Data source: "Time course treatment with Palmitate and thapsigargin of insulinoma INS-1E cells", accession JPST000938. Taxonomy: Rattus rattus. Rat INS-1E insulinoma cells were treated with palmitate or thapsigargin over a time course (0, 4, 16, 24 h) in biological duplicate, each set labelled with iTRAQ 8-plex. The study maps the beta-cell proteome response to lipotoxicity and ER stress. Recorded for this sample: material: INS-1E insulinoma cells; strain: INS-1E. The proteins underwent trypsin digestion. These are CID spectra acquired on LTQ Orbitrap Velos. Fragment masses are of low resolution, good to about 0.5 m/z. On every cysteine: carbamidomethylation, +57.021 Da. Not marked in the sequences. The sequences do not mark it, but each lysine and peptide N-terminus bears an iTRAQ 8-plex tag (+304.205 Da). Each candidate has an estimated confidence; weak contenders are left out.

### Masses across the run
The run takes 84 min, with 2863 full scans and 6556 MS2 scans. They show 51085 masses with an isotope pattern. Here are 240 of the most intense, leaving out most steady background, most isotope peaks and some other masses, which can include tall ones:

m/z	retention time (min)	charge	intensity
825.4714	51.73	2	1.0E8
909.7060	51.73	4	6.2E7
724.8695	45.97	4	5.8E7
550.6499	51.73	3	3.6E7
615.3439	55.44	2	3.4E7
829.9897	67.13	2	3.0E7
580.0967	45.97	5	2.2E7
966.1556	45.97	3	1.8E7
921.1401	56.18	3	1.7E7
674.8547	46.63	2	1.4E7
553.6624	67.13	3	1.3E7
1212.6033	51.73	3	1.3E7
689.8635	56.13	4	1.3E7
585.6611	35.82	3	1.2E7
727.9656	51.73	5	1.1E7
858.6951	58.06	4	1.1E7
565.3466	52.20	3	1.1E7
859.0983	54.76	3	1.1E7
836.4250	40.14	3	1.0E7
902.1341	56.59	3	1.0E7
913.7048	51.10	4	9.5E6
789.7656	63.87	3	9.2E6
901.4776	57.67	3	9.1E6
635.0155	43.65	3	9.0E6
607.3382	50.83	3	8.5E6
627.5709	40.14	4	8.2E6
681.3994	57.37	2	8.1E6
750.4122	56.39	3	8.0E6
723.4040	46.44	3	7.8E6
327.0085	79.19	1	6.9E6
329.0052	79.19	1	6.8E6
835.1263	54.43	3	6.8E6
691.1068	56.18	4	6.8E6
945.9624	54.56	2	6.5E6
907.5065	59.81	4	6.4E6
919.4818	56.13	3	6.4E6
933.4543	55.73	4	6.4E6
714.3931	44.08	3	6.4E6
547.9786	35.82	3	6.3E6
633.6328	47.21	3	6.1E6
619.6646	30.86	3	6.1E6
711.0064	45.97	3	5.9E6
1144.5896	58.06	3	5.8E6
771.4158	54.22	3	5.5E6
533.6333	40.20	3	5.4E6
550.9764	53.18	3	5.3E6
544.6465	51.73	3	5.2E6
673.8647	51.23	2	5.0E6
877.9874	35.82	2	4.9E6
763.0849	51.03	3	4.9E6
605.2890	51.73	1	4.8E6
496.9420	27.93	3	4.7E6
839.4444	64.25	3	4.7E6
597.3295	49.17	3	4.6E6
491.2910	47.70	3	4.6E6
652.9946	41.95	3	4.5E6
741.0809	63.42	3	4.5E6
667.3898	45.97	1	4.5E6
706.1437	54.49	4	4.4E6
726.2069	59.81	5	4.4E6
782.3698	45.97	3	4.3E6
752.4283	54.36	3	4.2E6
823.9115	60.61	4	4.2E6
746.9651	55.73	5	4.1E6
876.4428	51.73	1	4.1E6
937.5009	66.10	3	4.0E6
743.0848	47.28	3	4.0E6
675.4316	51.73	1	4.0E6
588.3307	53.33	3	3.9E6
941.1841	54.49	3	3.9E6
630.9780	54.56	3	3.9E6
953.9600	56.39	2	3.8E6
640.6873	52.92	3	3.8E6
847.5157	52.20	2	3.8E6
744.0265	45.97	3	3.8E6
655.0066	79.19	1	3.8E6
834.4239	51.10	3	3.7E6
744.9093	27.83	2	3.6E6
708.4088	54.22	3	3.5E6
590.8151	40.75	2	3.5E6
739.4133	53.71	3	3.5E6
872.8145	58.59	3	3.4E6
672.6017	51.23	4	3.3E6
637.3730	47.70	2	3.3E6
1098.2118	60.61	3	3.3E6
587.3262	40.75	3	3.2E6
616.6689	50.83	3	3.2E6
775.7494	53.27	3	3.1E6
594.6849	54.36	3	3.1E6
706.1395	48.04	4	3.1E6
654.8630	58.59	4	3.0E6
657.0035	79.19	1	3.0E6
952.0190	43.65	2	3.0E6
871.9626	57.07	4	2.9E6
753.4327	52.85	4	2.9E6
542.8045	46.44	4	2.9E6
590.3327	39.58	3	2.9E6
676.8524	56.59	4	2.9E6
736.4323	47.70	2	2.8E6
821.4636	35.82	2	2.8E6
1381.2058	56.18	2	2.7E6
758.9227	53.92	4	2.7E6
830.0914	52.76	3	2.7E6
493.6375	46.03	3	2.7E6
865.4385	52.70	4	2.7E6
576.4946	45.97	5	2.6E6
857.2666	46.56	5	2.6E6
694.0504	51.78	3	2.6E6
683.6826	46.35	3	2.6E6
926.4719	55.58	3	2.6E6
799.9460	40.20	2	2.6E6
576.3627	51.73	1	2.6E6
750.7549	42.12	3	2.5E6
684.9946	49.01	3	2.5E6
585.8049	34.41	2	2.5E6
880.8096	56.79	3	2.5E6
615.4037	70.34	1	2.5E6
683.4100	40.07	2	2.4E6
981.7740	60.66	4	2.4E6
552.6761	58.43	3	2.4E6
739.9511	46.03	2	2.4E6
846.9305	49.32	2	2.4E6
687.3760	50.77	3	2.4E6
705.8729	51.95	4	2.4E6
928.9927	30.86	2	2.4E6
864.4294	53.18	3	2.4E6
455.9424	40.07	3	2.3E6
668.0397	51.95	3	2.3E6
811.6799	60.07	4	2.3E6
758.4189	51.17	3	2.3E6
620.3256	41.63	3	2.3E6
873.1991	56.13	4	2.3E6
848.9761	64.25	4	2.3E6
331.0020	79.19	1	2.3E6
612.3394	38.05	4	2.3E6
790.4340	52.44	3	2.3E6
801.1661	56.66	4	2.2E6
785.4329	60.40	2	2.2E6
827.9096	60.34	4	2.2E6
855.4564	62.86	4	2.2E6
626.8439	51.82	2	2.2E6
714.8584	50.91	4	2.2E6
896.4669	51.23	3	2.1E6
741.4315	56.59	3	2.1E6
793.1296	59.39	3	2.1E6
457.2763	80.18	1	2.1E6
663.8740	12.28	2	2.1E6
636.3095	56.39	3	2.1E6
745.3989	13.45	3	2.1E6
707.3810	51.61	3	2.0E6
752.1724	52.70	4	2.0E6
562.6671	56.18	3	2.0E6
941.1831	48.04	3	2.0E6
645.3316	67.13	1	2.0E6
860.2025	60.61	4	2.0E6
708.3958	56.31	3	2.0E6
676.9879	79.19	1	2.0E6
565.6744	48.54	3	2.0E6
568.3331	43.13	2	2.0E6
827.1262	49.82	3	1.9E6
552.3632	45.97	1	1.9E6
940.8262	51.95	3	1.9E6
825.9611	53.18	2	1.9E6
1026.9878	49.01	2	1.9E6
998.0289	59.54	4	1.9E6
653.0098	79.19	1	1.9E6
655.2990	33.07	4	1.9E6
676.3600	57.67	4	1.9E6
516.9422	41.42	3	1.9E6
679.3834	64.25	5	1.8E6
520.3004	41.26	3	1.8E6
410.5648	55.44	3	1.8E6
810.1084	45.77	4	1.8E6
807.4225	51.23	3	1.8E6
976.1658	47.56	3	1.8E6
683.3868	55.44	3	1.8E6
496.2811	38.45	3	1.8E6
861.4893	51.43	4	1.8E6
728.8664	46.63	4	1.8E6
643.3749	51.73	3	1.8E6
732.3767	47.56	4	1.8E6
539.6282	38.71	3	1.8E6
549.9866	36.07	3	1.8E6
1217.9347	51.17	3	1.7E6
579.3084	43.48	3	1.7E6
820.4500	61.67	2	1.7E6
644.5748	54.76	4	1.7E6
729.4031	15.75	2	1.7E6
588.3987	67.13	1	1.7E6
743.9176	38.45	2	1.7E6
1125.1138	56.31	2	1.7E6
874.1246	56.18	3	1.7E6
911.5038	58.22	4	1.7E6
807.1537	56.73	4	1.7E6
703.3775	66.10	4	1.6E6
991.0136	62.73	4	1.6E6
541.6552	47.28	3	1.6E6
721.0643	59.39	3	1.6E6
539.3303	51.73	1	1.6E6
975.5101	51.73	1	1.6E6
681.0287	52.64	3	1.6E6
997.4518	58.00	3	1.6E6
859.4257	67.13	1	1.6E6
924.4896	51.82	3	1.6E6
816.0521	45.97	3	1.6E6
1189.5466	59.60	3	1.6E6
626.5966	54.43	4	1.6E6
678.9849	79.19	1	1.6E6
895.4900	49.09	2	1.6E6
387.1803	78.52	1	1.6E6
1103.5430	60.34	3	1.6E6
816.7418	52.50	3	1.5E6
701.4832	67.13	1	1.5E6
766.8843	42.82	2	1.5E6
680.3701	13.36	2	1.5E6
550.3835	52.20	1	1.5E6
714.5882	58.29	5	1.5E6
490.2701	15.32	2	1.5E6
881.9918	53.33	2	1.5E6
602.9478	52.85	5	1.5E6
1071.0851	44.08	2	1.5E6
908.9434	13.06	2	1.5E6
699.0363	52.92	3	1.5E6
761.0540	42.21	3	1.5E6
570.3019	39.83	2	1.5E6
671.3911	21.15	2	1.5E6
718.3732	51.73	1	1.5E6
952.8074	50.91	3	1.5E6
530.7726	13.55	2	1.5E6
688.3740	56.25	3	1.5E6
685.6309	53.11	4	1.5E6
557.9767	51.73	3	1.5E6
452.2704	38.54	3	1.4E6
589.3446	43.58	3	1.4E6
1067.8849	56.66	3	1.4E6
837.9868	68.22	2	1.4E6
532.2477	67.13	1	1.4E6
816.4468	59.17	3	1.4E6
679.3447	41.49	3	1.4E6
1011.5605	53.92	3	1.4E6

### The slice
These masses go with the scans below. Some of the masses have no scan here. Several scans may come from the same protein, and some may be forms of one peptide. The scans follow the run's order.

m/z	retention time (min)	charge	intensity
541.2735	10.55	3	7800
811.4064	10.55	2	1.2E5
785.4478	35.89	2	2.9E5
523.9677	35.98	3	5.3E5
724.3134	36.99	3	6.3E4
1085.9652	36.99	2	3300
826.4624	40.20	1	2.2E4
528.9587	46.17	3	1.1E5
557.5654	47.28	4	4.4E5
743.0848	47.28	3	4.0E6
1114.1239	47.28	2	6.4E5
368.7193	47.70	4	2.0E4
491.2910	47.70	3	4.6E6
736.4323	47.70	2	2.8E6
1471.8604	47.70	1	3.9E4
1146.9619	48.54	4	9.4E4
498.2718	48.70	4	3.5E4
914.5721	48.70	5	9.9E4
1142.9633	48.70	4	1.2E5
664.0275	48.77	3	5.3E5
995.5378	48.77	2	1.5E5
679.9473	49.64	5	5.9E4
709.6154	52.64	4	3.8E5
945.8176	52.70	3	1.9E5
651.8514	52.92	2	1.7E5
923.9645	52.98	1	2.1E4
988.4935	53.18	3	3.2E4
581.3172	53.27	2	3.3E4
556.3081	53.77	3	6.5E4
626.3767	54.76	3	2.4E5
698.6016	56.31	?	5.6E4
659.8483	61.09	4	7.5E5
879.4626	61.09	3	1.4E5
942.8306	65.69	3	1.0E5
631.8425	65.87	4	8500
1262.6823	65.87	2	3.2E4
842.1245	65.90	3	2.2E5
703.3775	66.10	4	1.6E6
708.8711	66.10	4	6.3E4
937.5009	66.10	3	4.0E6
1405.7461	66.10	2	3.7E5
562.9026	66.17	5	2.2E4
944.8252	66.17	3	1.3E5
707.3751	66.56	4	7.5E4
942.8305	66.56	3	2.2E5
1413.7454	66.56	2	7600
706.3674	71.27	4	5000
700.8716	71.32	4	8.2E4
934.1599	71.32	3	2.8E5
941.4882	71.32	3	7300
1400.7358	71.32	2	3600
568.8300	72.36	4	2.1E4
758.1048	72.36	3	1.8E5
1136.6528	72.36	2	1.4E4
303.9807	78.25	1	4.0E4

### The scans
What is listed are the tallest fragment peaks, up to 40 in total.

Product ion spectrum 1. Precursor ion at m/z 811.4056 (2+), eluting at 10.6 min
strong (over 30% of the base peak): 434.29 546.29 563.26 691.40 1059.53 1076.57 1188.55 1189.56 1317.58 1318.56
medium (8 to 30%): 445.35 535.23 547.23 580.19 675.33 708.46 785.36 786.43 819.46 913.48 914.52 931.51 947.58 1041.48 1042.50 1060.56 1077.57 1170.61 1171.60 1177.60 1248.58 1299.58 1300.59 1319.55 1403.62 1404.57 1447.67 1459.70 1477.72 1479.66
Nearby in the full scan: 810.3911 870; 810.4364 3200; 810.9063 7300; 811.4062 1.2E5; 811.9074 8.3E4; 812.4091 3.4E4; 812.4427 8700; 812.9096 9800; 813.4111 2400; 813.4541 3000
Matched peaks: b1 (434.29), y4 (445.35), a2 (535.23), y5 (546.29), y5 13C (547.23), b2 (563.26), y6 (675.33), b3 (691.40), y7-18 (785.36), y7-17 (786.43), b4 (819.46), y8-18 (913.48), y8-17 (914.52), y8 (931.51), b5 (947.58), y9-18 (1041.48), y9-17 (1042.50), y9 (1059.53), y9 13C (1060.56), b6 (1076.57), b6 13C (1077.57), y10-18 (1170.61), b7 (1177.60), y10 (1188.55), y10 13C (1189.56), b8 (1248.58), b10 (1447.67)
Candidate: EEQQQETAAQR
How sure: very strong
Also possible: none

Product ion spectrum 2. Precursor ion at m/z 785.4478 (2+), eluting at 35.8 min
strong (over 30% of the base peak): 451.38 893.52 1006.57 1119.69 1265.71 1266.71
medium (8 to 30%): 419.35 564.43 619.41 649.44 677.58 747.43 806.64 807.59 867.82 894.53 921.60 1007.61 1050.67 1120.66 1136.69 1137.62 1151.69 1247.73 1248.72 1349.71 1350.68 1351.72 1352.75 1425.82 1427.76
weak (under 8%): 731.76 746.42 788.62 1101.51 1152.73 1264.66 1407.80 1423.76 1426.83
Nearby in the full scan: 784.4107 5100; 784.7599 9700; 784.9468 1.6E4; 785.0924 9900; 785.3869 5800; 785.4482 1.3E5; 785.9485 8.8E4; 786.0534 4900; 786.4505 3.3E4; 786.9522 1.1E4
Matched peaks: b1 (419.35), y1 (451.38), y2 (564.43), b3 (649.44), y3 (677.58), b4-18 (746.42), b4-17 (747.43), y4-18 (788.62), y4 (806.64), y4 13C (807.59), b5 (893.52), b5 13C (894.53), y5 (921.60), b6 (1006.57), b6 13C (1007.61), y6 (1050.67), b7-18 (1101.51), b7 (1119.69), b7 13C (1120.66), y7 (1151.69), y7 13C (1152.73)
Candidate: NTEDEILK
How sure: very strong
Also possible: none

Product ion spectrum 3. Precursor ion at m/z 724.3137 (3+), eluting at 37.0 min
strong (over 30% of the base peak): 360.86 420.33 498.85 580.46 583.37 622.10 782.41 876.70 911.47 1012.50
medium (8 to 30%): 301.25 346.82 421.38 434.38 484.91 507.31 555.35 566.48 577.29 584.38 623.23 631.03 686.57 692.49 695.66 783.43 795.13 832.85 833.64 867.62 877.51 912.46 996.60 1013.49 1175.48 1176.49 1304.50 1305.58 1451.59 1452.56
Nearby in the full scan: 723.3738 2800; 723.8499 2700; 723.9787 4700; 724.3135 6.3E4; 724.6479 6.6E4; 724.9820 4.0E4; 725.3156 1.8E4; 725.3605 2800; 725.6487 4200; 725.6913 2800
Matched peaks: y3-18 (301.25), b3(2+) (360.86), y4 or b1 (420.33), b4(2+) (434.38), b5(2+) (498.85), y5 (507.31), a2 (555.35), b6(2+) (580.46), b2 (583.37), b2 13C (584.38), b7-18(2+) (622.10), b7(2+) (631.03), b8-18(2+) (686.57), a3 (692.49), b8(2+) (695.66), y7 (782.41), y7 13C (783.43), y13(2+) (795.13), b10(2+) (832.85), y14(2+) or b11(2+) (876.70), y8 (911.47), y8 13C (912.46), b5 (996.60), y9 (1012.50), y9 13C (1013.49), y10 (1175.48), y10 13C (1176.49), y11 (1304.50), y11 13C (1305.58), y12 (1451.59), y12 13C (1452.56)
Candidate: DYHFEYTECDSTGSR
How sure: very strong
Also possible: none

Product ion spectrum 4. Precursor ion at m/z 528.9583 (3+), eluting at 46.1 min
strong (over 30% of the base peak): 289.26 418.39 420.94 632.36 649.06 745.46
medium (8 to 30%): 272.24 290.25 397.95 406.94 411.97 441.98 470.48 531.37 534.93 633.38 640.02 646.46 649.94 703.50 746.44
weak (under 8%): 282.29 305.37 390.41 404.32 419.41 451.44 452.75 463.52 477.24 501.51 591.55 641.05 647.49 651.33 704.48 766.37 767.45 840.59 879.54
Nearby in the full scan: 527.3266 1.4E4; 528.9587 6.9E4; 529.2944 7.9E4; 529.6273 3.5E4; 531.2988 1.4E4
Matched peaks: none
Candidate: not identified

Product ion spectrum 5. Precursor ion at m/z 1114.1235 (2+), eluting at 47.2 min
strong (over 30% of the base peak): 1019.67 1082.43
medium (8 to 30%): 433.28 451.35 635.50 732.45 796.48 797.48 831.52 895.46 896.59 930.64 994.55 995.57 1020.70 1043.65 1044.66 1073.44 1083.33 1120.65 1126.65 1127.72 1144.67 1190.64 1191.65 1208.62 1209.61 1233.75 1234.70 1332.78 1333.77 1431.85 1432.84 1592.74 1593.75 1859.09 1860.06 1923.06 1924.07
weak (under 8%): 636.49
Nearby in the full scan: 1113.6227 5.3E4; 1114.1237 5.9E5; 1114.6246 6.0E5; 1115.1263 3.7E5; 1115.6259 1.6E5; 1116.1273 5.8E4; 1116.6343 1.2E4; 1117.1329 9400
Matched peaks: b1 (433.28), y1 (451.35), y3 (635.50), y3 13C (636.49), y4-18 (732.45), b4 (796.48), b4 13C (797.48), b5 (895.46), b5 13C (896.59), b6 (994.55), b6 13C (995.57), y7 (1019.67), y7 13C (1020.70), y8 (1120.65), b8-18 (1190.64), b8 (1208.62), b8 13C (1209.61), y9 (1233.75), y9 13C (1234.70), y10 (1332.78), y10 13C (1333.77), y11 (1431.85), y11 13C (1432.84), b12 (1592.74), b12 13C (1593.75)
Candidate: QM(ox)TDVVLTPATDALK
How sure: very strong
Also possible: none

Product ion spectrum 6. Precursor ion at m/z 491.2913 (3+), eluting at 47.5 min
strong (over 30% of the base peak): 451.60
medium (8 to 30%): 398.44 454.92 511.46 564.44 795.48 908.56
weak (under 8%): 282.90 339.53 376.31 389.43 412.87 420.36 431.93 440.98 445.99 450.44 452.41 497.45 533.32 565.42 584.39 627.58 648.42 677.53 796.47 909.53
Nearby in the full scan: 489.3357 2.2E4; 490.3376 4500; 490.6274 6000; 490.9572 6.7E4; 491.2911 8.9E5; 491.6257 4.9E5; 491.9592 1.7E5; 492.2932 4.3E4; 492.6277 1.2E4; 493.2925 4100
Matched peaks: y2(2+) (282.90), b4(2+) (398.44), b1 (420.36), y1 (451.60), y1 13C (452.41), b5(2+) (454.92), b6(2+) (511.46), y2 (564.44), y2 13C (565.42), b3 (648.42), y3 (677.53), b4 (795.48), b4 13C (796.47), b5 (908.56), b5 13C (909.53)
Candidate: DLDM(ox)LIK
How sure: strong
Also possible: TGTLTENK [very weak]
Another sequence also explains some of the peaks.

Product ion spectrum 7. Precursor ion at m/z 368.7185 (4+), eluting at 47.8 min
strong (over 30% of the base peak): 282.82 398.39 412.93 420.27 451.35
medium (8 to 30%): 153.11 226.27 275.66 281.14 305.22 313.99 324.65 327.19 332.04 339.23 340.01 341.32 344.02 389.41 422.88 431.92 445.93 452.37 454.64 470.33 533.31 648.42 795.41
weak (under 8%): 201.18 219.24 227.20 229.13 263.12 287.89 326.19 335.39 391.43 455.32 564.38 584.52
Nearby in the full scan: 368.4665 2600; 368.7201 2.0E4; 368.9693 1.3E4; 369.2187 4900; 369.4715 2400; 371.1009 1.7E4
The same neutral mass as scan 6, in a different charge state and at about the same time. The peaks in common include scan 6's b1, b3, b4, b4(2+), b5(2+), y1, y2 and y2(2+).
Matched peaks: y1(2+) (226.27), y2(2+) (282.82), y3(2+) (339.23), b4-18(2+) (389.41), b4(2+) (398.39), y4(2+) (412.93), b1 (420.27), b5-18(2+) (445.93), y1 (451.35), y1 13C (452.37), b5(2+) (454.64), y5(2+) (470.33), b2 (533.31), y2 (564.38), b3 (648.42), b4 (795.41)
Candidate: DLDM(ox)LIK
How sure: strong
Also possible: none

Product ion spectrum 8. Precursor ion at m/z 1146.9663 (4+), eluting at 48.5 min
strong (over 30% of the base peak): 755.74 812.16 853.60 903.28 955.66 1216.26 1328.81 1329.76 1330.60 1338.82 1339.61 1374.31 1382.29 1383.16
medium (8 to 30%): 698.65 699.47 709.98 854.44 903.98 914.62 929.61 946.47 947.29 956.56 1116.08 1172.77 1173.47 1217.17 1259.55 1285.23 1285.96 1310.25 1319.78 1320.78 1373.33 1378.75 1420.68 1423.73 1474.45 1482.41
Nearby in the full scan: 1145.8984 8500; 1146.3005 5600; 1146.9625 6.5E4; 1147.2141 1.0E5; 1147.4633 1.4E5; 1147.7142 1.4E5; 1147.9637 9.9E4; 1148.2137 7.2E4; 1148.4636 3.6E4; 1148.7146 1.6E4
Matched peaks: b9(2+) (698.65), b10(2+) (755.74), b11(2+) (812.16), b14(2+) (955.66), y19(2+) (1172.77), y20(2+) (1216.26), y21(2+) (1259.55), y22(2+) (1310.25), y23(2+) (1338.82), y24(2+) (1382.29), y26(2+) (1482.41)
Candidate: DHCPDGYSCLLTVSGTSSCCP(ox)FSEGVSCDDGQHCCPR
How sure: very weak
Also possible: DHCPDGYSCLLTVSGTSSCCPFSEGVSCDDGQH(ox)CCPR [very weak]; DHCPDGYSCLLTVSGTSSCCPFSEGVSCDDGQHCCP(ox)R [very weak]
Same sequence; the site is what is uncertain.

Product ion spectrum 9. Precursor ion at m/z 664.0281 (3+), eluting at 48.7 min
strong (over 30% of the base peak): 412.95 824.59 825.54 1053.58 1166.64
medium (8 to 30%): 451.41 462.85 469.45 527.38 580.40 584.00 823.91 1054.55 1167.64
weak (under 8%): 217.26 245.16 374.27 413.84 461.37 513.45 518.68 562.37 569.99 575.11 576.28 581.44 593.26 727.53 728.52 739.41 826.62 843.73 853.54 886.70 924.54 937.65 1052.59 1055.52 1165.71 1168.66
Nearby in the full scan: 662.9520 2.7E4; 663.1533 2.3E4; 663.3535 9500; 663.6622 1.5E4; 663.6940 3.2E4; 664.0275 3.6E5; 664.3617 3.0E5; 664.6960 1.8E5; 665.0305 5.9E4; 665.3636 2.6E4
Matched peaks: y4(2+) (412.95), y1 (451.41), b2 (461.37), b6(2+) (462.85), y5(2+) (469.45), b7(2+) (527.38), y2-18 (562.37), b3 (576.28), y2 (580.40), y2 13C (581.44), b8(2+) (584.00), y3 (727.53), y3 13C (728.52), b4 (739.41), y4 (824.59), y4 13C (825.54), b5 (853.54), b6 (924.54), y5 (937.65), b7 (1053.58), b7 13C (1054.55), b8 (1166.64), b8 13C (1167.64)
Candidate: GVDYNAEIPFEK
How sure: very strong
Also possible: none

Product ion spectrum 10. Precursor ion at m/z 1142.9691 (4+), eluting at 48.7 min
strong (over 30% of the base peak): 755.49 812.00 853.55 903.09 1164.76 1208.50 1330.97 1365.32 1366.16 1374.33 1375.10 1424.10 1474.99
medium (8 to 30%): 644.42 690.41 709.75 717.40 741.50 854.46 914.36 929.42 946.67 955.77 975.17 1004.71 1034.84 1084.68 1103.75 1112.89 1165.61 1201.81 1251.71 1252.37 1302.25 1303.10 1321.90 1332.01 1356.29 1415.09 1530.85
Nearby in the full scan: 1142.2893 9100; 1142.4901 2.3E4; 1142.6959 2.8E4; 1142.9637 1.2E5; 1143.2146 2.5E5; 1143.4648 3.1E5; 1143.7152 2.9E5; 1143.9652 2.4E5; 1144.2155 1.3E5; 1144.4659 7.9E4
Matched peaks: b3 (717.40), b10(2+) (755.49), b11(2+) (812.00), y7 (914.36), b5 (929.42), b14(2+) or y16(2+) (955.77), y17(2+) (1004.71), b16(2+) (1034.84), y18(2+) (1084.68), y19(2+) (1164.76), b19(2+) (1201.81), y21(2+) (1251.71), y22(2+) (1302.25), y23(2+) (1330.97), y24(2+) (1374.33), y27(2+) (1530.85)
Candidate: DHCPDGYSCLLTVSGTSSCCPFSEGVSCDDGQHCCPR
How sure: strong
Also possible: none

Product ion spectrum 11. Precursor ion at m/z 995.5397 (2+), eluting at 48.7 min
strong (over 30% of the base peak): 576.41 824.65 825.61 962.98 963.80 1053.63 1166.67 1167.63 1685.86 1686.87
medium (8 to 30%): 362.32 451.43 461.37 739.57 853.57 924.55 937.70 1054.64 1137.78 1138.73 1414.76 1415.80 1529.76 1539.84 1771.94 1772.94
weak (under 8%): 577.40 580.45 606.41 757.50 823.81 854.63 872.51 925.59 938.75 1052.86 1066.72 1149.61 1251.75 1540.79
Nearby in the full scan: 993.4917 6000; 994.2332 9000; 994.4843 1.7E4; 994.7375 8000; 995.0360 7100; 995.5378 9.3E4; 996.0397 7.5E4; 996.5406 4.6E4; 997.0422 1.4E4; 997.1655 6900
Same neutral mass as scan 9, at another charge and at about the same time. The peaks in common include scan 9's b5, b6, b7, b8, y1, y2, y4 and y5.
Matched peaks: b1 (362.32), y1 (451.43), b2 (461.37), b3 (576.41), b3 13C (577.40), y2 (580.45), b4 (739.57), y4 (824.65), y4 13C (825.61), b5 (853.57), b5 13C (854.63), b6 (924.55), b6 13C (925.59), y5 (937.70), y5 13C (938.75), b7 (1053.63), b7 13C (1054.64), y6 (1066.72), y7 (1137.78), a8 (1138.73), b8-17 (1149.61), b8 (1166.67), b8 13C (1167.63), y8 (1251.75), y9 (1414.76), y9 13C (1415.80), y10 (1529.76), b11 (1539.84), b11 13C (1540.79)
Candidate: GVDYNAEIPFEK
How sure: very strong
Also possible: none

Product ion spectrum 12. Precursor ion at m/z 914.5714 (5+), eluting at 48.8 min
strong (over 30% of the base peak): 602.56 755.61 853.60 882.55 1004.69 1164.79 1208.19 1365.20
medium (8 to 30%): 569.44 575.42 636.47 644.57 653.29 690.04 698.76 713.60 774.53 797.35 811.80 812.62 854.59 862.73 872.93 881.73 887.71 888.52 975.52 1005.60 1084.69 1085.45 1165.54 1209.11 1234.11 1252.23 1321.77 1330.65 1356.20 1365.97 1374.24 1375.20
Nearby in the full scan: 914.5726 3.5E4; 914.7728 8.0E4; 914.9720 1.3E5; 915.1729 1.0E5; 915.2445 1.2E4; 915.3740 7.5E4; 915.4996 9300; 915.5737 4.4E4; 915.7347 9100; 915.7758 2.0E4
Same neutral mass as scan 10, in a different charge state and at about the same time. Recurring here: that scan's b10(2+), b11(2+), y17(2+), y18(2+), y19(2+) and y24(2+).
Matched peaks: b7(2+) (575.42), b9(2+) (698.76), b10(2+) (755.61), y13(2+) (774.53), b11(2+) (811.80), y15(2+) (882.55), y23(3+) (887.71), y17(2+) (1004.69), y18(2+) (1084.69), y19(2+) (1164.79), y20(2+) (1208.19), y24-18(2+) (1365.20), y24(2+) (1374.24)
Candidate: DHCPDGYSCLLTVSGTSSCCPFSEGVSCDDGQHCCPR
How sure: strong
Also possible: none

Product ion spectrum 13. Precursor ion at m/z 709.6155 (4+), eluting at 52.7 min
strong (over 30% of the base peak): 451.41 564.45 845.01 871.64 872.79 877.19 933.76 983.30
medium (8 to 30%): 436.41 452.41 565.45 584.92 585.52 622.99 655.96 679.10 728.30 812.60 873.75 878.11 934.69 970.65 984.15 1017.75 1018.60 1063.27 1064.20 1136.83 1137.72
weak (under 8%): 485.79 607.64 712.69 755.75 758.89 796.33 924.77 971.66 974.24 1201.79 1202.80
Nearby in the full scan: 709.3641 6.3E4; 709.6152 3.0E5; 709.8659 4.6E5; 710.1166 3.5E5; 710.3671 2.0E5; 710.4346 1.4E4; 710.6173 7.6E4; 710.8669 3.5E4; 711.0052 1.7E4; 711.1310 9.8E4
Matched peaks: y4(2+) (436.41), y1 (451.41), y1 13C (452.41), y5(2+) (485.79), y2 (564.45), y2 13C (565.45), b8(2+) (584.92), y9-18(2+) (712.69), b11(2+) (755.75), b12(2+) (812.60), y4 (871.64), b13(2+) (877.19), b14(2+) (933.76), y5 (970.65), y5 13C (971.66), b15-18(2+) (974.24), b15(2+) (983.30), b16(2+) (1063.27), b17(2+) (1136.83)
Candidate: NGLPEHTDPEDNEIVCFLK
How sure: very strong
Also possible: none

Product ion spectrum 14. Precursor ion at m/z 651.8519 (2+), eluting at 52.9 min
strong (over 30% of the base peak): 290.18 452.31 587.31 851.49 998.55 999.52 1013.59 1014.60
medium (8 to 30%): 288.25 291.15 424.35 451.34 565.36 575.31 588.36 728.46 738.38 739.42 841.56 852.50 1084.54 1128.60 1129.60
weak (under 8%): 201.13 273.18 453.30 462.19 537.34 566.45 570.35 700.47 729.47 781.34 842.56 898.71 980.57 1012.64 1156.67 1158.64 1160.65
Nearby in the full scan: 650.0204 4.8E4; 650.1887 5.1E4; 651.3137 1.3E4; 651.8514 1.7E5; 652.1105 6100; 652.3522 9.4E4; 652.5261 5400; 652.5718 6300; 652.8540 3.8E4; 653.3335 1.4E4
Matched peaks: y2-17 (273.18), y5(2+) (288.25), y2 (290.18), a1 (424.35), b1 (452.31), b1 13C (453.30), y4 (462.19), a2 (537.34), b2 (565.36), b2 13C (566.45), y5 (575.31), a3 (700.47), b3 (728.46), b3 13C (729.47), y6 (738.38), y6 13C (739.42), b4 (841.56), b4 13C (842.56), y7 (851.49), y7 13C (852.50), b5 (898.71), b6 (1013.59), b6 13C (1014.60), b7 (1128.60), b7 13C (1129.60)
Candidate: FLYLGDDR
How sure: very strong
Also possible: none

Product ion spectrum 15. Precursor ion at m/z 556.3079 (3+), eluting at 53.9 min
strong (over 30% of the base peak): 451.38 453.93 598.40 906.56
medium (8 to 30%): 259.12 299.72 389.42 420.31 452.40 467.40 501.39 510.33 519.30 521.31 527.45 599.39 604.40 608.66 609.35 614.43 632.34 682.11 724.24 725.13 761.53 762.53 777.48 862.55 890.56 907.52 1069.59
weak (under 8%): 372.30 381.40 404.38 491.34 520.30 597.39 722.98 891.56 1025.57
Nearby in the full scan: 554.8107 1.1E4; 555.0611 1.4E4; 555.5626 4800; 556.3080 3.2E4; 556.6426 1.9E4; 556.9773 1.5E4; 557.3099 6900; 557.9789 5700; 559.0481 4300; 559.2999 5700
Matched peaks: b4(2+) or y3(2+) (389.42), b1 (420.31), y1 (451.38), y1 13C (452.40), y5-18(2+) (501.39), y5(2+) (510.33), b6(2+) (527.45), y2-17 (597.39), y2 (614.43), y3 or b4 (777.48), y4 or b5 (890.56), a6 (1025.57)
Candidate: DDLELYYK
How sure: very strong
Also possible: none

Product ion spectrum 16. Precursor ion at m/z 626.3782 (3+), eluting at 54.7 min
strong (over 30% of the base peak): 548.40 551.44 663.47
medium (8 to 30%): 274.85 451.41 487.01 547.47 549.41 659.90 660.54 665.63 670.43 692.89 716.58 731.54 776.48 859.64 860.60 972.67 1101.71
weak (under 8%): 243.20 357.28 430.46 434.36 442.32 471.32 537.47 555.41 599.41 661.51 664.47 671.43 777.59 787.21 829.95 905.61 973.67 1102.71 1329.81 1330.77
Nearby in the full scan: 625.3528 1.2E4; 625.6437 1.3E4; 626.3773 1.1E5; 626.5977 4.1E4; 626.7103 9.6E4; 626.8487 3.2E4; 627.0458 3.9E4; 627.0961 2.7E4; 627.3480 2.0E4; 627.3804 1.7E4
Matched peaks: y2(2+) (274.85), b5(2+) (430.46), b1 (434.36), y1 (451.41), b6(2+) (487.01), b2 (547.47), y2 (548.40), y2 13C (549.41), b7(2+) (551.44), b3 (660.54), b3 13C (661.51), y3 (663.47), y3 13C (664.47), b9(2+) (665.63), b4 (731.54), y4 (776.48), y4 13C (777.59), b5 (859.64), b5 13C (860.60), y5 (905.61), b6 (972.67), b6 13C (973.67), b7 (1101.71), b7 13C (1102.71), b9 (1329.81)
Candidate: ELIAQLELDPK
How sure: very strong
Also possible: none

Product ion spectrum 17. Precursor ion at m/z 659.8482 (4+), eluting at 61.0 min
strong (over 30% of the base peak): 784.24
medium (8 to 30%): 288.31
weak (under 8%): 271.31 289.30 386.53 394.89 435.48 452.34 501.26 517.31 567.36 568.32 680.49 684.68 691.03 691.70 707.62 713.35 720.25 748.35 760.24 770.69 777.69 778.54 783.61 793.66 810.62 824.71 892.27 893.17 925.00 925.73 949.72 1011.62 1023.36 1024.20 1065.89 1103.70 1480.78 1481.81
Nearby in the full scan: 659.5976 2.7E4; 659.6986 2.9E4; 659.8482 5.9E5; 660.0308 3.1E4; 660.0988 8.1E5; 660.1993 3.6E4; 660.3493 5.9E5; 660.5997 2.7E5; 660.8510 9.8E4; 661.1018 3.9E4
Matched peaks: y2 (288.31), y9(3+) (386.53), b1 (452.34), y4 (517.31), b2 (567.36), b2 13C (568.32), b3 (680.49), b14(3+) (707.62), b12(2+) (925.00), b5 (1011.62), b9 (1480.78), b9 13C (1481.81)
Candidate: FDLLW(diox)LIQDRPDRDNDLR
How sure: strong
Also possible: none

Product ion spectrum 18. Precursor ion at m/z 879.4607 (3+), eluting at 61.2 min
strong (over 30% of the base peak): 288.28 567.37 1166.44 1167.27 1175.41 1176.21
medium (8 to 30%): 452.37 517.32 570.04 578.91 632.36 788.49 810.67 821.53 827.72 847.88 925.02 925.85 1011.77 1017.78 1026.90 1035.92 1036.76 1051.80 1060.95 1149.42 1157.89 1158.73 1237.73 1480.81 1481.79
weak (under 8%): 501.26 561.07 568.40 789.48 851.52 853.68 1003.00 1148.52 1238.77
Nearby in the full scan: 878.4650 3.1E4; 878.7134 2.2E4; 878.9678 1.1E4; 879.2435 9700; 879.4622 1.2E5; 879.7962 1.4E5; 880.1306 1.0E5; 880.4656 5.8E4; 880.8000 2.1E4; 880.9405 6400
The same neutral mass as scan 17, in a different charge state and at about the same time. The peaks in common include scan 17's b1, b2, b9, b12(2+), y2 and y4.
Matched peaks: y2 (288.28), b1 (452.37), y4 (517.32), b2 (567.37), b2 13C (568.40), y9-18(2+) (570.04), y9(2+) (578.91), y5 (632.36), y6 (788.49), b17(3+) (821.53), b12(2+) (925.02), b13(2+) (1003.00), y16(2+) (1035.92), b14-18(2+) (1051.80), b14(2+) (1060.95), b16-18(2+) (1166.44), b16(2+) (1175.41), b7 (1237.73), b7 13C (1238.77), b9 (1480.81), b9 13C (1481.79)
Candidate: FDLLW(diox)LIQDRPDRDNDLR
How sure: strong
Also possible: none

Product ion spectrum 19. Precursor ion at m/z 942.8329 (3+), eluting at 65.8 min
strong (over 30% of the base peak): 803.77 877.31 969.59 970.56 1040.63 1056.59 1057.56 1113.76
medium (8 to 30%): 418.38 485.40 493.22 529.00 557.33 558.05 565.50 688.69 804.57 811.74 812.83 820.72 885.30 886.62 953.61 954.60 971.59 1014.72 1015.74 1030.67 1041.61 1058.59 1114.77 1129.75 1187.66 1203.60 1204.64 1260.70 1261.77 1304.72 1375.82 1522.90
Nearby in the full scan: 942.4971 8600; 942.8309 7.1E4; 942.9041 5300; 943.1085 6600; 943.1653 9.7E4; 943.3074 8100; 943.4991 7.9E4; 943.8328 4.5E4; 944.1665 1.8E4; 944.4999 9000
Matched peaks: b1 (418.38), y5(2+) (485.40), y6(2+) (529.00), b9(2+) (688.69), b11-18(2+) (803.77), b11(2+) (812.83), b12-18(2+) (877.31), b5 (886.62), y5 (969.59), y5 13C (970.56), b6 (1014.72), b6 13C (1015.74), y6 (1056.59), y6 13C (1057.56), b7 (1113.76), b7 13C (1114.77), y7 (1203.60), y7 13C (1204.64), b8 (1260.70), b8 13C (1261.77), y8 (1304.72), b9 (1375.82), b10 (1522.90)
Candidate: ILQNIQVFDFTFSP(ox)EEM(ox)K
How sure: moderate
Also possible: none

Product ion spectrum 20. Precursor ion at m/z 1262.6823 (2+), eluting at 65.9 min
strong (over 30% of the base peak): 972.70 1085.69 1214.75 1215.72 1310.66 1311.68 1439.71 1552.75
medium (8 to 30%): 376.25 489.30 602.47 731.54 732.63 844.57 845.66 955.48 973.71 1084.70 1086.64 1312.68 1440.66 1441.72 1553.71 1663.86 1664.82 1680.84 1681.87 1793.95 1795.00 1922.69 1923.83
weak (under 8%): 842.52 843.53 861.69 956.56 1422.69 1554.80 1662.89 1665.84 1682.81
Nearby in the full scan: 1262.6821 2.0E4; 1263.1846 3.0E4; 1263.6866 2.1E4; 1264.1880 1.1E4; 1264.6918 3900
Matched peaks: b1 (376.25), b2 (489.30), b3 (602.47), b4 (731.54), b4 13C (732.63), y6 (842.52), b5 (844.57), b5 13C (845.66), y7 (955.48), y7 13C (956.56), b6 (972.70), b6 13C (973.71), y8 (1084.70), b7 (1085.69), b7 13C (1086.64), b8 (1214.75), b8 13C (1215.72), y10 (1310.66), y10 13C (1311.68), y11-17 (1422.69), y11 (1439.71), y11 13C (1440.66), y12 (1552.75), y12 13C (1553.71), y13-18 (1662.89), y13-17 (1663.86), y13-17 13C (1664.82), y13 (1680.84), y14 (1793.95), y14 13C (1795.00)
Candidate: ALLELQLEPEELYQTFQR
How sure: very strong
Also possible: none

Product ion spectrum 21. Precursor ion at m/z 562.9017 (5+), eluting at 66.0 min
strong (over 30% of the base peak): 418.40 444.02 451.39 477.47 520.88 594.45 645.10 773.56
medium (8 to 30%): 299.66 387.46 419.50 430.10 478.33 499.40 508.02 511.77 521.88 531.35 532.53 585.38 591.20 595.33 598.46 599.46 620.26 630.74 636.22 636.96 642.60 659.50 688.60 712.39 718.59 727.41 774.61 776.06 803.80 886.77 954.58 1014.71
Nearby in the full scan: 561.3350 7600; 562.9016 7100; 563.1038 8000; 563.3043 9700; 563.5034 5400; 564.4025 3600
Matched peaks: b1 (418.40), b1 13C (419.50), b5(2+) (444.02), y1 (451.39), y5(2+) (477.47), y6(2+) (520.88), b2 (531.35), y7(2+) (594.45), y2 (598.46), y8(2+) (645.10), b3 (659.50), b9(2+) (688.60), y9(2+) (718.59), y3 (727.41), b4 (773.56), b4 13C (774.61), y10(2+) (776.06), b6 (1014.71)
Candidate: ILQNIQVFDFTFSPEEM(ox)K
How sure: very strong
Also possible: none

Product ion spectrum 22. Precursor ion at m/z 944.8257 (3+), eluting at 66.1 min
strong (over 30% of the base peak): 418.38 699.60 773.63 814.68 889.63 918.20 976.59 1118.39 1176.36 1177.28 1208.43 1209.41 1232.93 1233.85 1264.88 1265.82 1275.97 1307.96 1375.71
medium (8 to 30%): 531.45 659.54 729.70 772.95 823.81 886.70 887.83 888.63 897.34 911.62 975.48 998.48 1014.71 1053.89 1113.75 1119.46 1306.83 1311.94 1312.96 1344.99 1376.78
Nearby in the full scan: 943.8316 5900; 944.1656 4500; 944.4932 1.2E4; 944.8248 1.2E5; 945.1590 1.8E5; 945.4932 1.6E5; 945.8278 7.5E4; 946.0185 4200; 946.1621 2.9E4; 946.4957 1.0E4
Matched peaks: none
Candidate: unidentified

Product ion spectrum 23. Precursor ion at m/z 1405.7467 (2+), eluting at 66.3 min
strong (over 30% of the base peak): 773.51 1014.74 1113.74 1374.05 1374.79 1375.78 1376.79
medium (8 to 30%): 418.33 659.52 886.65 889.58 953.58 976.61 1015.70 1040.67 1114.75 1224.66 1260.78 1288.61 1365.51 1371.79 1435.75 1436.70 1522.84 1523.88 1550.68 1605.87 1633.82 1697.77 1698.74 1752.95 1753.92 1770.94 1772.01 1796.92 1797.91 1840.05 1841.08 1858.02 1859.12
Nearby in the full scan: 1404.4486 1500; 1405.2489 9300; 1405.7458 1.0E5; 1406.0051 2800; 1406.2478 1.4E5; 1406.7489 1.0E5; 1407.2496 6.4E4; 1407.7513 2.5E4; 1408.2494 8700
The same neutral mass as scan 21, in a different charge state and at about the same time. The peaks in common include that scan's b1, b3, b4 and b6.
Matched peaks: b1 (418.33), b3 (659.52), b4 (773.51), b5 (886.65), y5 (953.58), b6 (1014.74), b6 13C (1015.70), y6 (1040.67), b7 (1113.74), b7 13C (1114.75), b8 (1260.78), y8 (1288.61), b9 (1375.78), b9 13C (1376.79), y9 (1435.75), y9 13C (1436.70), b10 (1522.84), b10 13C (1523.88), y10 (1550.68), b11-18 (1605.87), y11 (1697.77), y11 13C (1698.74), b12-18 (1752.95), b12-18 13C (1753.92), b12 (1770.94), b12 13C (1772.01), y12 (1796.92), y12 13C (1797.91), b13-18 (1840.05), b13-18 13C (1841.08), b13 (1858.02), b13 13C (1859.12)
Candidate: ILQNIQVFDFTFSPEEM(ox)K
How sure: very strong
Also possible: none

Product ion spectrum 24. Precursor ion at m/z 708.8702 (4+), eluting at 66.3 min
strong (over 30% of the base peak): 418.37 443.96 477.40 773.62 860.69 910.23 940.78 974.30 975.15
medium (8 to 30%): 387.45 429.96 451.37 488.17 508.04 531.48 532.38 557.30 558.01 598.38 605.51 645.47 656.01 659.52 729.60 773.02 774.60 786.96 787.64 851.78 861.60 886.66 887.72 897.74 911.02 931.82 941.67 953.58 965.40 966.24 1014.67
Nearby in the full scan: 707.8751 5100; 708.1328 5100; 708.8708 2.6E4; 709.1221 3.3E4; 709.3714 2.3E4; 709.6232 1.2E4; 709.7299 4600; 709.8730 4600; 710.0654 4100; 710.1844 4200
Matched peaks: none
Candidate: no confident match

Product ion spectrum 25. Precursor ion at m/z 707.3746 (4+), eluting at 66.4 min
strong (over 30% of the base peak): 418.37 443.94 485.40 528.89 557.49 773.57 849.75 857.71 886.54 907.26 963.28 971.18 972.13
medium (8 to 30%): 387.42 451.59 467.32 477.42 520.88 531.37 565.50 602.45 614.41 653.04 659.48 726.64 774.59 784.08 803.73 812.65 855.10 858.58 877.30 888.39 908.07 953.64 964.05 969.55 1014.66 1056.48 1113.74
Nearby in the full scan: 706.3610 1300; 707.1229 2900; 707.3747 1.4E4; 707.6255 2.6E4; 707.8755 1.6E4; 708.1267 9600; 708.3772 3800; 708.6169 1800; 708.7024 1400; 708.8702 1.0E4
Against scan 23, this peptide measures about 15.99 Da heavier. Recurring here: scan 23's b1, b3, b4, b6 and b7. Shifted by that mass: scan 23's y5 to 969.55, y6 to 1056.48.
Matched peaks: b4(2+) (387.42), b1 (418.37), y5(2+) (485.40), y6(2+) (528.89), b2 (531.37), y7(2+) (602.45), y2 (614.41), y8(2+) (653.04), b3 (659.48), y9(2+) (726.64), b4 (773.57), b4 13C (774.59), y10(2+) (784.08), b11-18(2+) (803.73), b11(2+) (812.65), y11(2+) (857.71), y12(2+) (907.26), y5 (969.55), y13(2+) (971.18), b6 (1014.66), y6 (1056.48), b7 (1113.74)
Candidate: ILQNIQVFDFTFSPEEM(diox)K
How sure: strong
Also possible: none

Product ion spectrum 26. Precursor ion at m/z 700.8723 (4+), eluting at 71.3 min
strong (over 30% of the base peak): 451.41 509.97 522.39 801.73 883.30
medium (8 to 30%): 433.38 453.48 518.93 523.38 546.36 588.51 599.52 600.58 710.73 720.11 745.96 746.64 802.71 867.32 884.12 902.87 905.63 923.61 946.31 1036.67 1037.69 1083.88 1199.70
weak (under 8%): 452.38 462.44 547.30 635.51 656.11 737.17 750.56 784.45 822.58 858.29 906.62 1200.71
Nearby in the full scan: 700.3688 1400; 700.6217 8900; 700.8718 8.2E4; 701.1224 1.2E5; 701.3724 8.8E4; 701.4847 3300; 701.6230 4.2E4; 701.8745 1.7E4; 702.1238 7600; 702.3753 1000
Matched peaks: b1 or y1-18 (433.38), y1 (451.41), y1 13C (452.38), b5(2+) (462.44), b6(2+) (518.93), y2 (522.39), y2 13C (523.38), b2 (546.36), b2 13C (547.30), y8(2+) (599.52), b7(2+) (600.58), y3 (635.51), y9(2+) (656.11), y11(2+) (720.11), b10-18(2+) (737.17), b10(2+) (745.96), y4 (750.56), y12(2+) (801.73), b4 (822.58), b12(2+) (867.32), y13(2+) (883.30), b13(2+) (902.87), b5-18 (905.63), b5 (923.61), b14(2+) (946.31), b6 (1036.67), b6 13C (1037.69), b16(2+) (1083.88), b7 (1199.70), b7 13C (1200.71)
Candidate: QIFETIYYGALEASCDLAK
How sure: very strong
Also possible: none

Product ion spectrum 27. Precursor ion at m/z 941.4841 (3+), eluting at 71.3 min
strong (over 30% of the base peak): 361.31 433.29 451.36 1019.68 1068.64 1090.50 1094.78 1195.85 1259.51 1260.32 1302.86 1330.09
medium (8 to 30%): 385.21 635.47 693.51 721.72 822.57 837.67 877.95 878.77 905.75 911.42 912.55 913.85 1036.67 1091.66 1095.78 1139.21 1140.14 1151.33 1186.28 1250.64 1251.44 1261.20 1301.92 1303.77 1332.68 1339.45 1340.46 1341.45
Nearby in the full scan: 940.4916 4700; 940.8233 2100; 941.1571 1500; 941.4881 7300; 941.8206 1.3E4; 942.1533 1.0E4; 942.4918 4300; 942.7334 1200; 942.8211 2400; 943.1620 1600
Relative to scan 26, this peptide measures about 21.97 Da heavier. The peaks in common include that scan's b4, b6, y1 and y3. Moved by the same mass, divided by the ion's charge: scan 26's b12(2+) to 877.95, b13(2+) to 913.85, b16(2+) to 1094.78.
Matched peaks: b1 (433.29), y1 (451.36), y3 (635.47), b3 (693.51), b4 (822.57), b12(2+) (877.95), b13(2+) (913.85), b6 (1036.67), y7 (1068.64), b16(2+) (1094.78), y17(2+) (1139.21), b17(2+) (1151.33), y18(2+) (1195.85), y9 (1332.68)
Candidate: QIFETIYYGALEASCDLAK with a sodium ion in place of a proton (+21.982 Da) (unlocalised)
How sure: strong
Also possible: none

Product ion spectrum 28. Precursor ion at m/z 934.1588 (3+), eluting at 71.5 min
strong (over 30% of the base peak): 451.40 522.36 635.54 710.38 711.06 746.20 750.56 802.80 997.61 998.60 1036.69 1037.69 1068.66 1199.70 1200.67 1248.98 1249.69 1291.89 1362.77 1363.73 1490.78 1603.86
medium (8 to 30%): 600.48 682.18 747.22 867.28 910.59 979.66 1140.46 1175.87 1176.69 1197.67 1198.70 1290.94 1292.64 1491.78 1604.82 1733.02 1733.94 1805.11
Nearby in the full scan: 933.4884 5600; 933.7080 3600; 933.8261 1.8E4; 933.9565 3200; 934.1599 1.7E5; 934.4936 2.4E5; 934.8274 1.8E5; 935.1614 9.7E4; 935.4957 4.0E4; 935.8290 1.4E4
The same neutral mass as scan 26, in a different charge state and at about the same time. The peaks in common include scan 26's b7, b7(2+), b10(2+), b12(2+), y1, y2, y3 and y4.
Matched peaks: y1 (451.40), y2 (522.36), b7(2+) (600.48), y3 (635.54), b8(2+) (682.18), b9(2+) (710.38), b10(2+) (746.20), y4 (750.56), b11(2+) (802.80), b12(2+) (867.28), y5 (910.59), y6-18 (979.66), y6 (997.61), y6 13C (998.60), b6 (1036.69), b6 13C (1037.69), y7 (1068.66), b17(2+) (1140.46), b18(2+) or y18-18(2+) (1175.87), y8 (1197.67), y8 13C (1198.70), b7 (1199.70), b7 13C (1200.67), b8 (1362.77), b8 13C (1363.73), b10 (1490.78), b10 13C (1491.78), b11 (1603.86), b11 13C (1604.82), b12 (1733.02), b12 13C (1733.94)
Candidate: QIFETIYYGALEASCDLAK
How sure: very strong
Also possible: none

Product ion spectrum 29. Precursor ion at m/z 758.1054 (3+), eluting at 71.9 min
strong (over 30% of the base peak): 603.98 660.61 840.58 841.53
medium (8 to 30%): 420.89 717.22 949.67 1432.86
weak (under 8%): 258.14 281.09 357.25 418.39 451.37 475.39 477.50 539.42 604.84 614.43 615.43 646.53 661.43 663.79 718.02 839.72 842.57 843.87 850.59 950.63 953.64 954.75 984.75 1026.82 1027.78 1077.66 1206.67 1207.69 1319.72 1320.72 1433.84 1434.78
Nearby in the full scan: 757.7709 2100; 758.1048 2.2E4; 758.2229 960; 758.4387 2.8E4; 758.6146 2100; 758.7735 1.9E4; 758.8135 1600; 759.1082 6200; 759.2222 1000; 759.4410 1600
Matched peaks: b1 (418.39), y4(2+) (420.89), y1 (451.37), b6(2+) (475.39), y5(2+) (477.50), b7(2+) (539.42), b8(2+) (603.98), y2 (614.43), y2 13C (615.43), b9(2+) (660.61), b10(2+) (717.22), y4 (840.58), y4 13C (841.53), b5 (850.59), b6 (949.67), b6 13C (950.63), y5 (953.64), y5 13C (954.75), b7 (1077.66), b8 (1206.67), b8 13C (1207.69), b9 (1319.72), b9 13C (1320.72), b10 (1432.86), b10 13C (1433.84)
Candidate: LFADVVQELLPEYK
How sure: very strong
Also possible: none

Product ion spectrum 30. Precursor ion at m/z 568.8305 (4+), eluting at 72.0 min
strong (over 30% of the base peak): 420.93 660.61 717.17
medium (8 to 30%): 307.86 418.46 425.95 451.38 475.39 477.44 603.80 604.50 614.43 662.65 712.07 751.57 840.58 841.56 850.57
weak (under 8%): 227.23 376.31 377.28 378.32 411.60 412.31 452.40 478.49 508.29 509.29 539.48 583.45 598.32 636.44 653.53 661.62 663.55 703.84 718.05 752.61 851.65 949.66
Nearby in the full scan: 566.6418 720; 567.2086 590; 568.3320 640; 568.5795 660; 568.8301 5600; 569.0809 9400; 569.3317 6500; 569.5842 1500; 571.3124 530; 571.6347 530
The same neutral mass as scan 29, in a different charge state and at about the same time. Shared peaks include that scan's b8(2+), b9(2+), b10(2+), y1, y2, y4, y4(2+) and y5(2+).
Matched peaks: y2(2+) (307.86), b1 (418.46), y4(2+) (420.93), b5(2+) (425.95), y1 (451.38), y1 13C (452.40), b6(2+) (475.39), y5(2+) (477.44), b7(2+) (539.48), b8(2+) (603.80), y2 (614.43), b3 (636.44), y8-18(2+) (653.53), b9(2+) (660.61), y8(2+) (662.65), y9(2+) (712.07), b10(2+) (717.17), b4 (751.57), y4 (840.58), y4 13C (841.56), b5 (850.57), b5 13C (851.65), b6 (949.66)
Candidate: LFADVVQELLPEYK
How sure: very strong
Also possible: none

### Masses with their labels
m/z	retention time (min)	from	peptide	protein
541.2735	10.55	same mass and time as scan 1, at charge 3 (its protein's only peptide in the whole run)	EEQQQETAAQR	Ero1a (rests on one peptide)
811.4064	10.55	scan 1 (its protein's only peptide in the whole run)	EEQQQETAAQR	Ero1a (rests on one peptide)
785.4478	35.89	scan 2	NTEDEILK	Cdc5l
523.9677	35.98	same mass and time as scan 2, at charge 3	NTEDEILK	Cdc5l
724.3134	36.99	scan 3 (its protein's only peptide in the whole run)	DYHFEYTECDSTGSR	Elapor2 (rests on one peptide)
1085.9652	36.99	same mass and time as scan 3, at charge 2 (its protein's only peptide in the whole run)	DYHFEYTECDSTGSR	Elapor2 (rests on one peptide)
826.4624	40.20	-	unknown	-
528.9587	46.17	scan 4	unknown	-
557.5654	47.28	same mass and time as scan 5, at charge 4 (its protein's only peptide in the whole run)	QM(ox)TDVVLTPATDALK	Nup93 (rests on one peptide)
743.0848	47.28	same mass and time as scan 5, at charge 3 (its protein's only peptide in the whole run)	QM(ox)TDVVLTPATDALK	Nup93 (rests on one peptide)
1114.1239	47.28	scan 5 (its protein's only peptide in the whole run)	QM(ox)TDVVLTPATDALK	Nup93 (rests on one peptide)
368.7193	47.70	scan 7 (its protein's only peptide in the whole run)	DLDM(ox)LIK	Nucb2 (rests on one peptide)
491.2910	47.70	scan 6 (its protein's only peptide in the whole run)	DLDM(ox)LIK	Nucb2 (rests on one peptide)
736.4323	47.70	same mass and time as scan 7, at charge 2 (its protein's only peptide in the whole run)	DLDM(ox)LIK	Nucb2 (rests on one peptide)
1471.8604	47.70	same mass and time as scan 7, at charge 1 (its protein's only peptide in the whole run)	DLDM(ox)LIK	Nucb2 (rests on one peptide)
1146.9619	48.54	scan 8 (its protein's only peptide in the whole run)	DHCPDGYSCLLTVSGTSSCCP(ox)FSEGVSCDDGQHCCPR (only a guess)	Grn, if the peptide is right (rests on one peptide)
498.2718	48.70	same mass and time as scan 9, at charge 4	GVDYNAEIPFEK	Cdc5l
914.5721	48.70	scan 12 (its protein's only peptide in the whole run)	DHCPDGYSCLLTVSGTSSCCPFSEGVSCDDGQHCCPR	Grn (rests on one peptide)
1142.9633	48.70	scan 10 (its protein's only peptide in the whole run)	DHCPDGYSCLLTVSGTSSCCPFSEGVSCDDGQHCCPR	Grn (rests on one peptide)
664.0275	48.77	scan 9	GVDYNAEIPFEK	Cdc5l
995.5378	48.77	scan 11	GVDYNAEIPFEK	Cdc5l
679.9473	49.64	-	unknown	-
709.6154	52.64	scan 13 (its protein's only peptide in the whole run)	NGLPEHTDPEDNEIVCFLK	Gapvd1 (rests on one peptide)
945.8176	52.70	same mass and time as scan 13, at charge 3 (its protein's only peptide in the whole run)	NGLPEHTDPEDNEIVCFLK	Gapvd1 (rests on one peptide)
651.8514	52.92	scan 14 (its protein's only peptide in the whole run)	FLYLGDDR	Gda (rests on one peptide)
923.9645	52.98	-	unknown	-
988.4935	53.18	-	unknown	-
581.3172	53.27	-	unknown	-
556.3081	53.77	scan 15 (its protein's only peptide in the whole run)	DDLELYYK	Cog2 (rests on one peptide)
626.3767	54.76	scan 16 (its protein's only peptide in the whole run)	ELIAQLELDPK	Ngef (rests on one peptide)
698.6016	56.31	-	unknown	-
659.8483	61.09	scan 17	FDLLW(diox)LIQDRPDRDNDLR	Mcm7
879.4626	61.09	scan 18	FDLLW(diox)LIQDRPDRDNDLR	Mcm7
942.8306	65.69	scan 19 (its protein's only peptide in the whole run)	ILQNIQVFDFTFSP(ox)EEM(ox)K (uncertain)	Akr1a1, if the peptide is right (rests on one peptide)
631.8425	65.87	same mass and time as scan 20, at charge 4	ALLELQLEPEELYQTFQR	Eef2
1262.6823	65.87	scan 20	ALLELQLEPEELYQTFQR	Eef2
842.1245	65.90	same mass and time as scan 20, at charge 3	ALLELQLEPEELYQTFQR	Eef2
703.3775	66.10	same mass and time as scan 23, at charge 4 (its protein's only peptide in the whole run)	ILQNIQVFDFTFSPEEM(ox)K	Akr1a1 (rests on one peptide)
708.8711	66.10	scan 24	unknown	-
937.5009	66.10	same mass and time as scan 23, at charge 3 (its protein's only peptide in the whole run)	ILQNIQVFDFTFSPEEM(ox)K	Akr1a1 (rests on one peptide)
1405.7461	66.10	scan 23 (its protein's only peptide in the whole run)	ILQNIQVFDFTFSPEEM(ox)K	Akr1a1 (rests on one peptide)
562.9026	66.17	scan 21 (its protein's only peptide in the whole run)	ILQNIQVFDFTFSPEEM(ox)K	Akr1a1 (rests on one peptide)
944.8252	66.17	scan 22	unknown	-
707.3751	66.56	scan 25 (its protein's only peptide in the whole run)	ILQNIQVFDFTFSPEEM(diox)K	Akr1a1 (rests on one peptide)
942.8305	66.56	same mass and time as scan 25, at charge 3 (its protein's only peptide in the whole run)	ILQNIQVFDFTFSPEEM(diox)K	Akr1a1 (rests on one peptide)
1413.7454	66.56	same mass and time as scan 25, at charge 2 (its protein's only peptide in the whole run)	ILQNIQVFDFTFSPEEM(diox)K	Akr1a1 (rests on one peptide)
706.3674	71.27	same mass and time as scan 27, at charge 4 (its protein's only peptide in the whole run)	QIFETIYYGALEASCDLAK with a sodium ion in place of a proton (+21.982 Da); the site is not settled	Rrm1 (rests on one peptide)
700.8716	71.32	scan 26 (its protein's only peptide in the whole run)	QIFETIYYGALEASCDLAK	Rrm1 (rests on one peptide)
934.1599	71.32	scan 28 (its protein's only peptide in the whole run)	QIFETIYYGALEASCDLAK	Rrm1 (rests on one peptide)
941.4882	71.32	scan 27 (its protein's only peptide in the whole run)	QIFETIYYGALEASCDLAK and a sodium ion in place of a proton (+21.982 Da), position not fixed by the fragments	Rrm1 (rests on one peptide)
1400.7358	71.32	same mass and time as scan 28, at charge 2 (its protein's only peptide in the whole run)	QIFETIYYGALEASCDLAK	Rrm1 (rests on one peptide)
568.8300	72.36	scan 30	LFADVVQELLPEYK	Mcm7
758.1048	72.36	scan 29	LFADVVQELLPEYK	Mcm7
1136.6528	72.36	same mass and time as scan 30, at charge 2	LFADVVQELLPEYK	Mcm7
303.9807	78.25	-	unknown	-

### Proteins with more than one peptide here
- Scans 2, 9 and 11: 2 peptides of Cell division cycle 5-like protein (Cdc5l, O08837, Rattus norvegicus). These scans cover residues 13-20 and 207-218 of its 802 residues.
- Scans 17, 18, 29 and 30: 2 peptides of DNA replication licensing factor MCM7 (Mcm7, A6KSS8, Rattus norvegicus). These scans cover residues 76-89 and 515-532 of its 719 residues.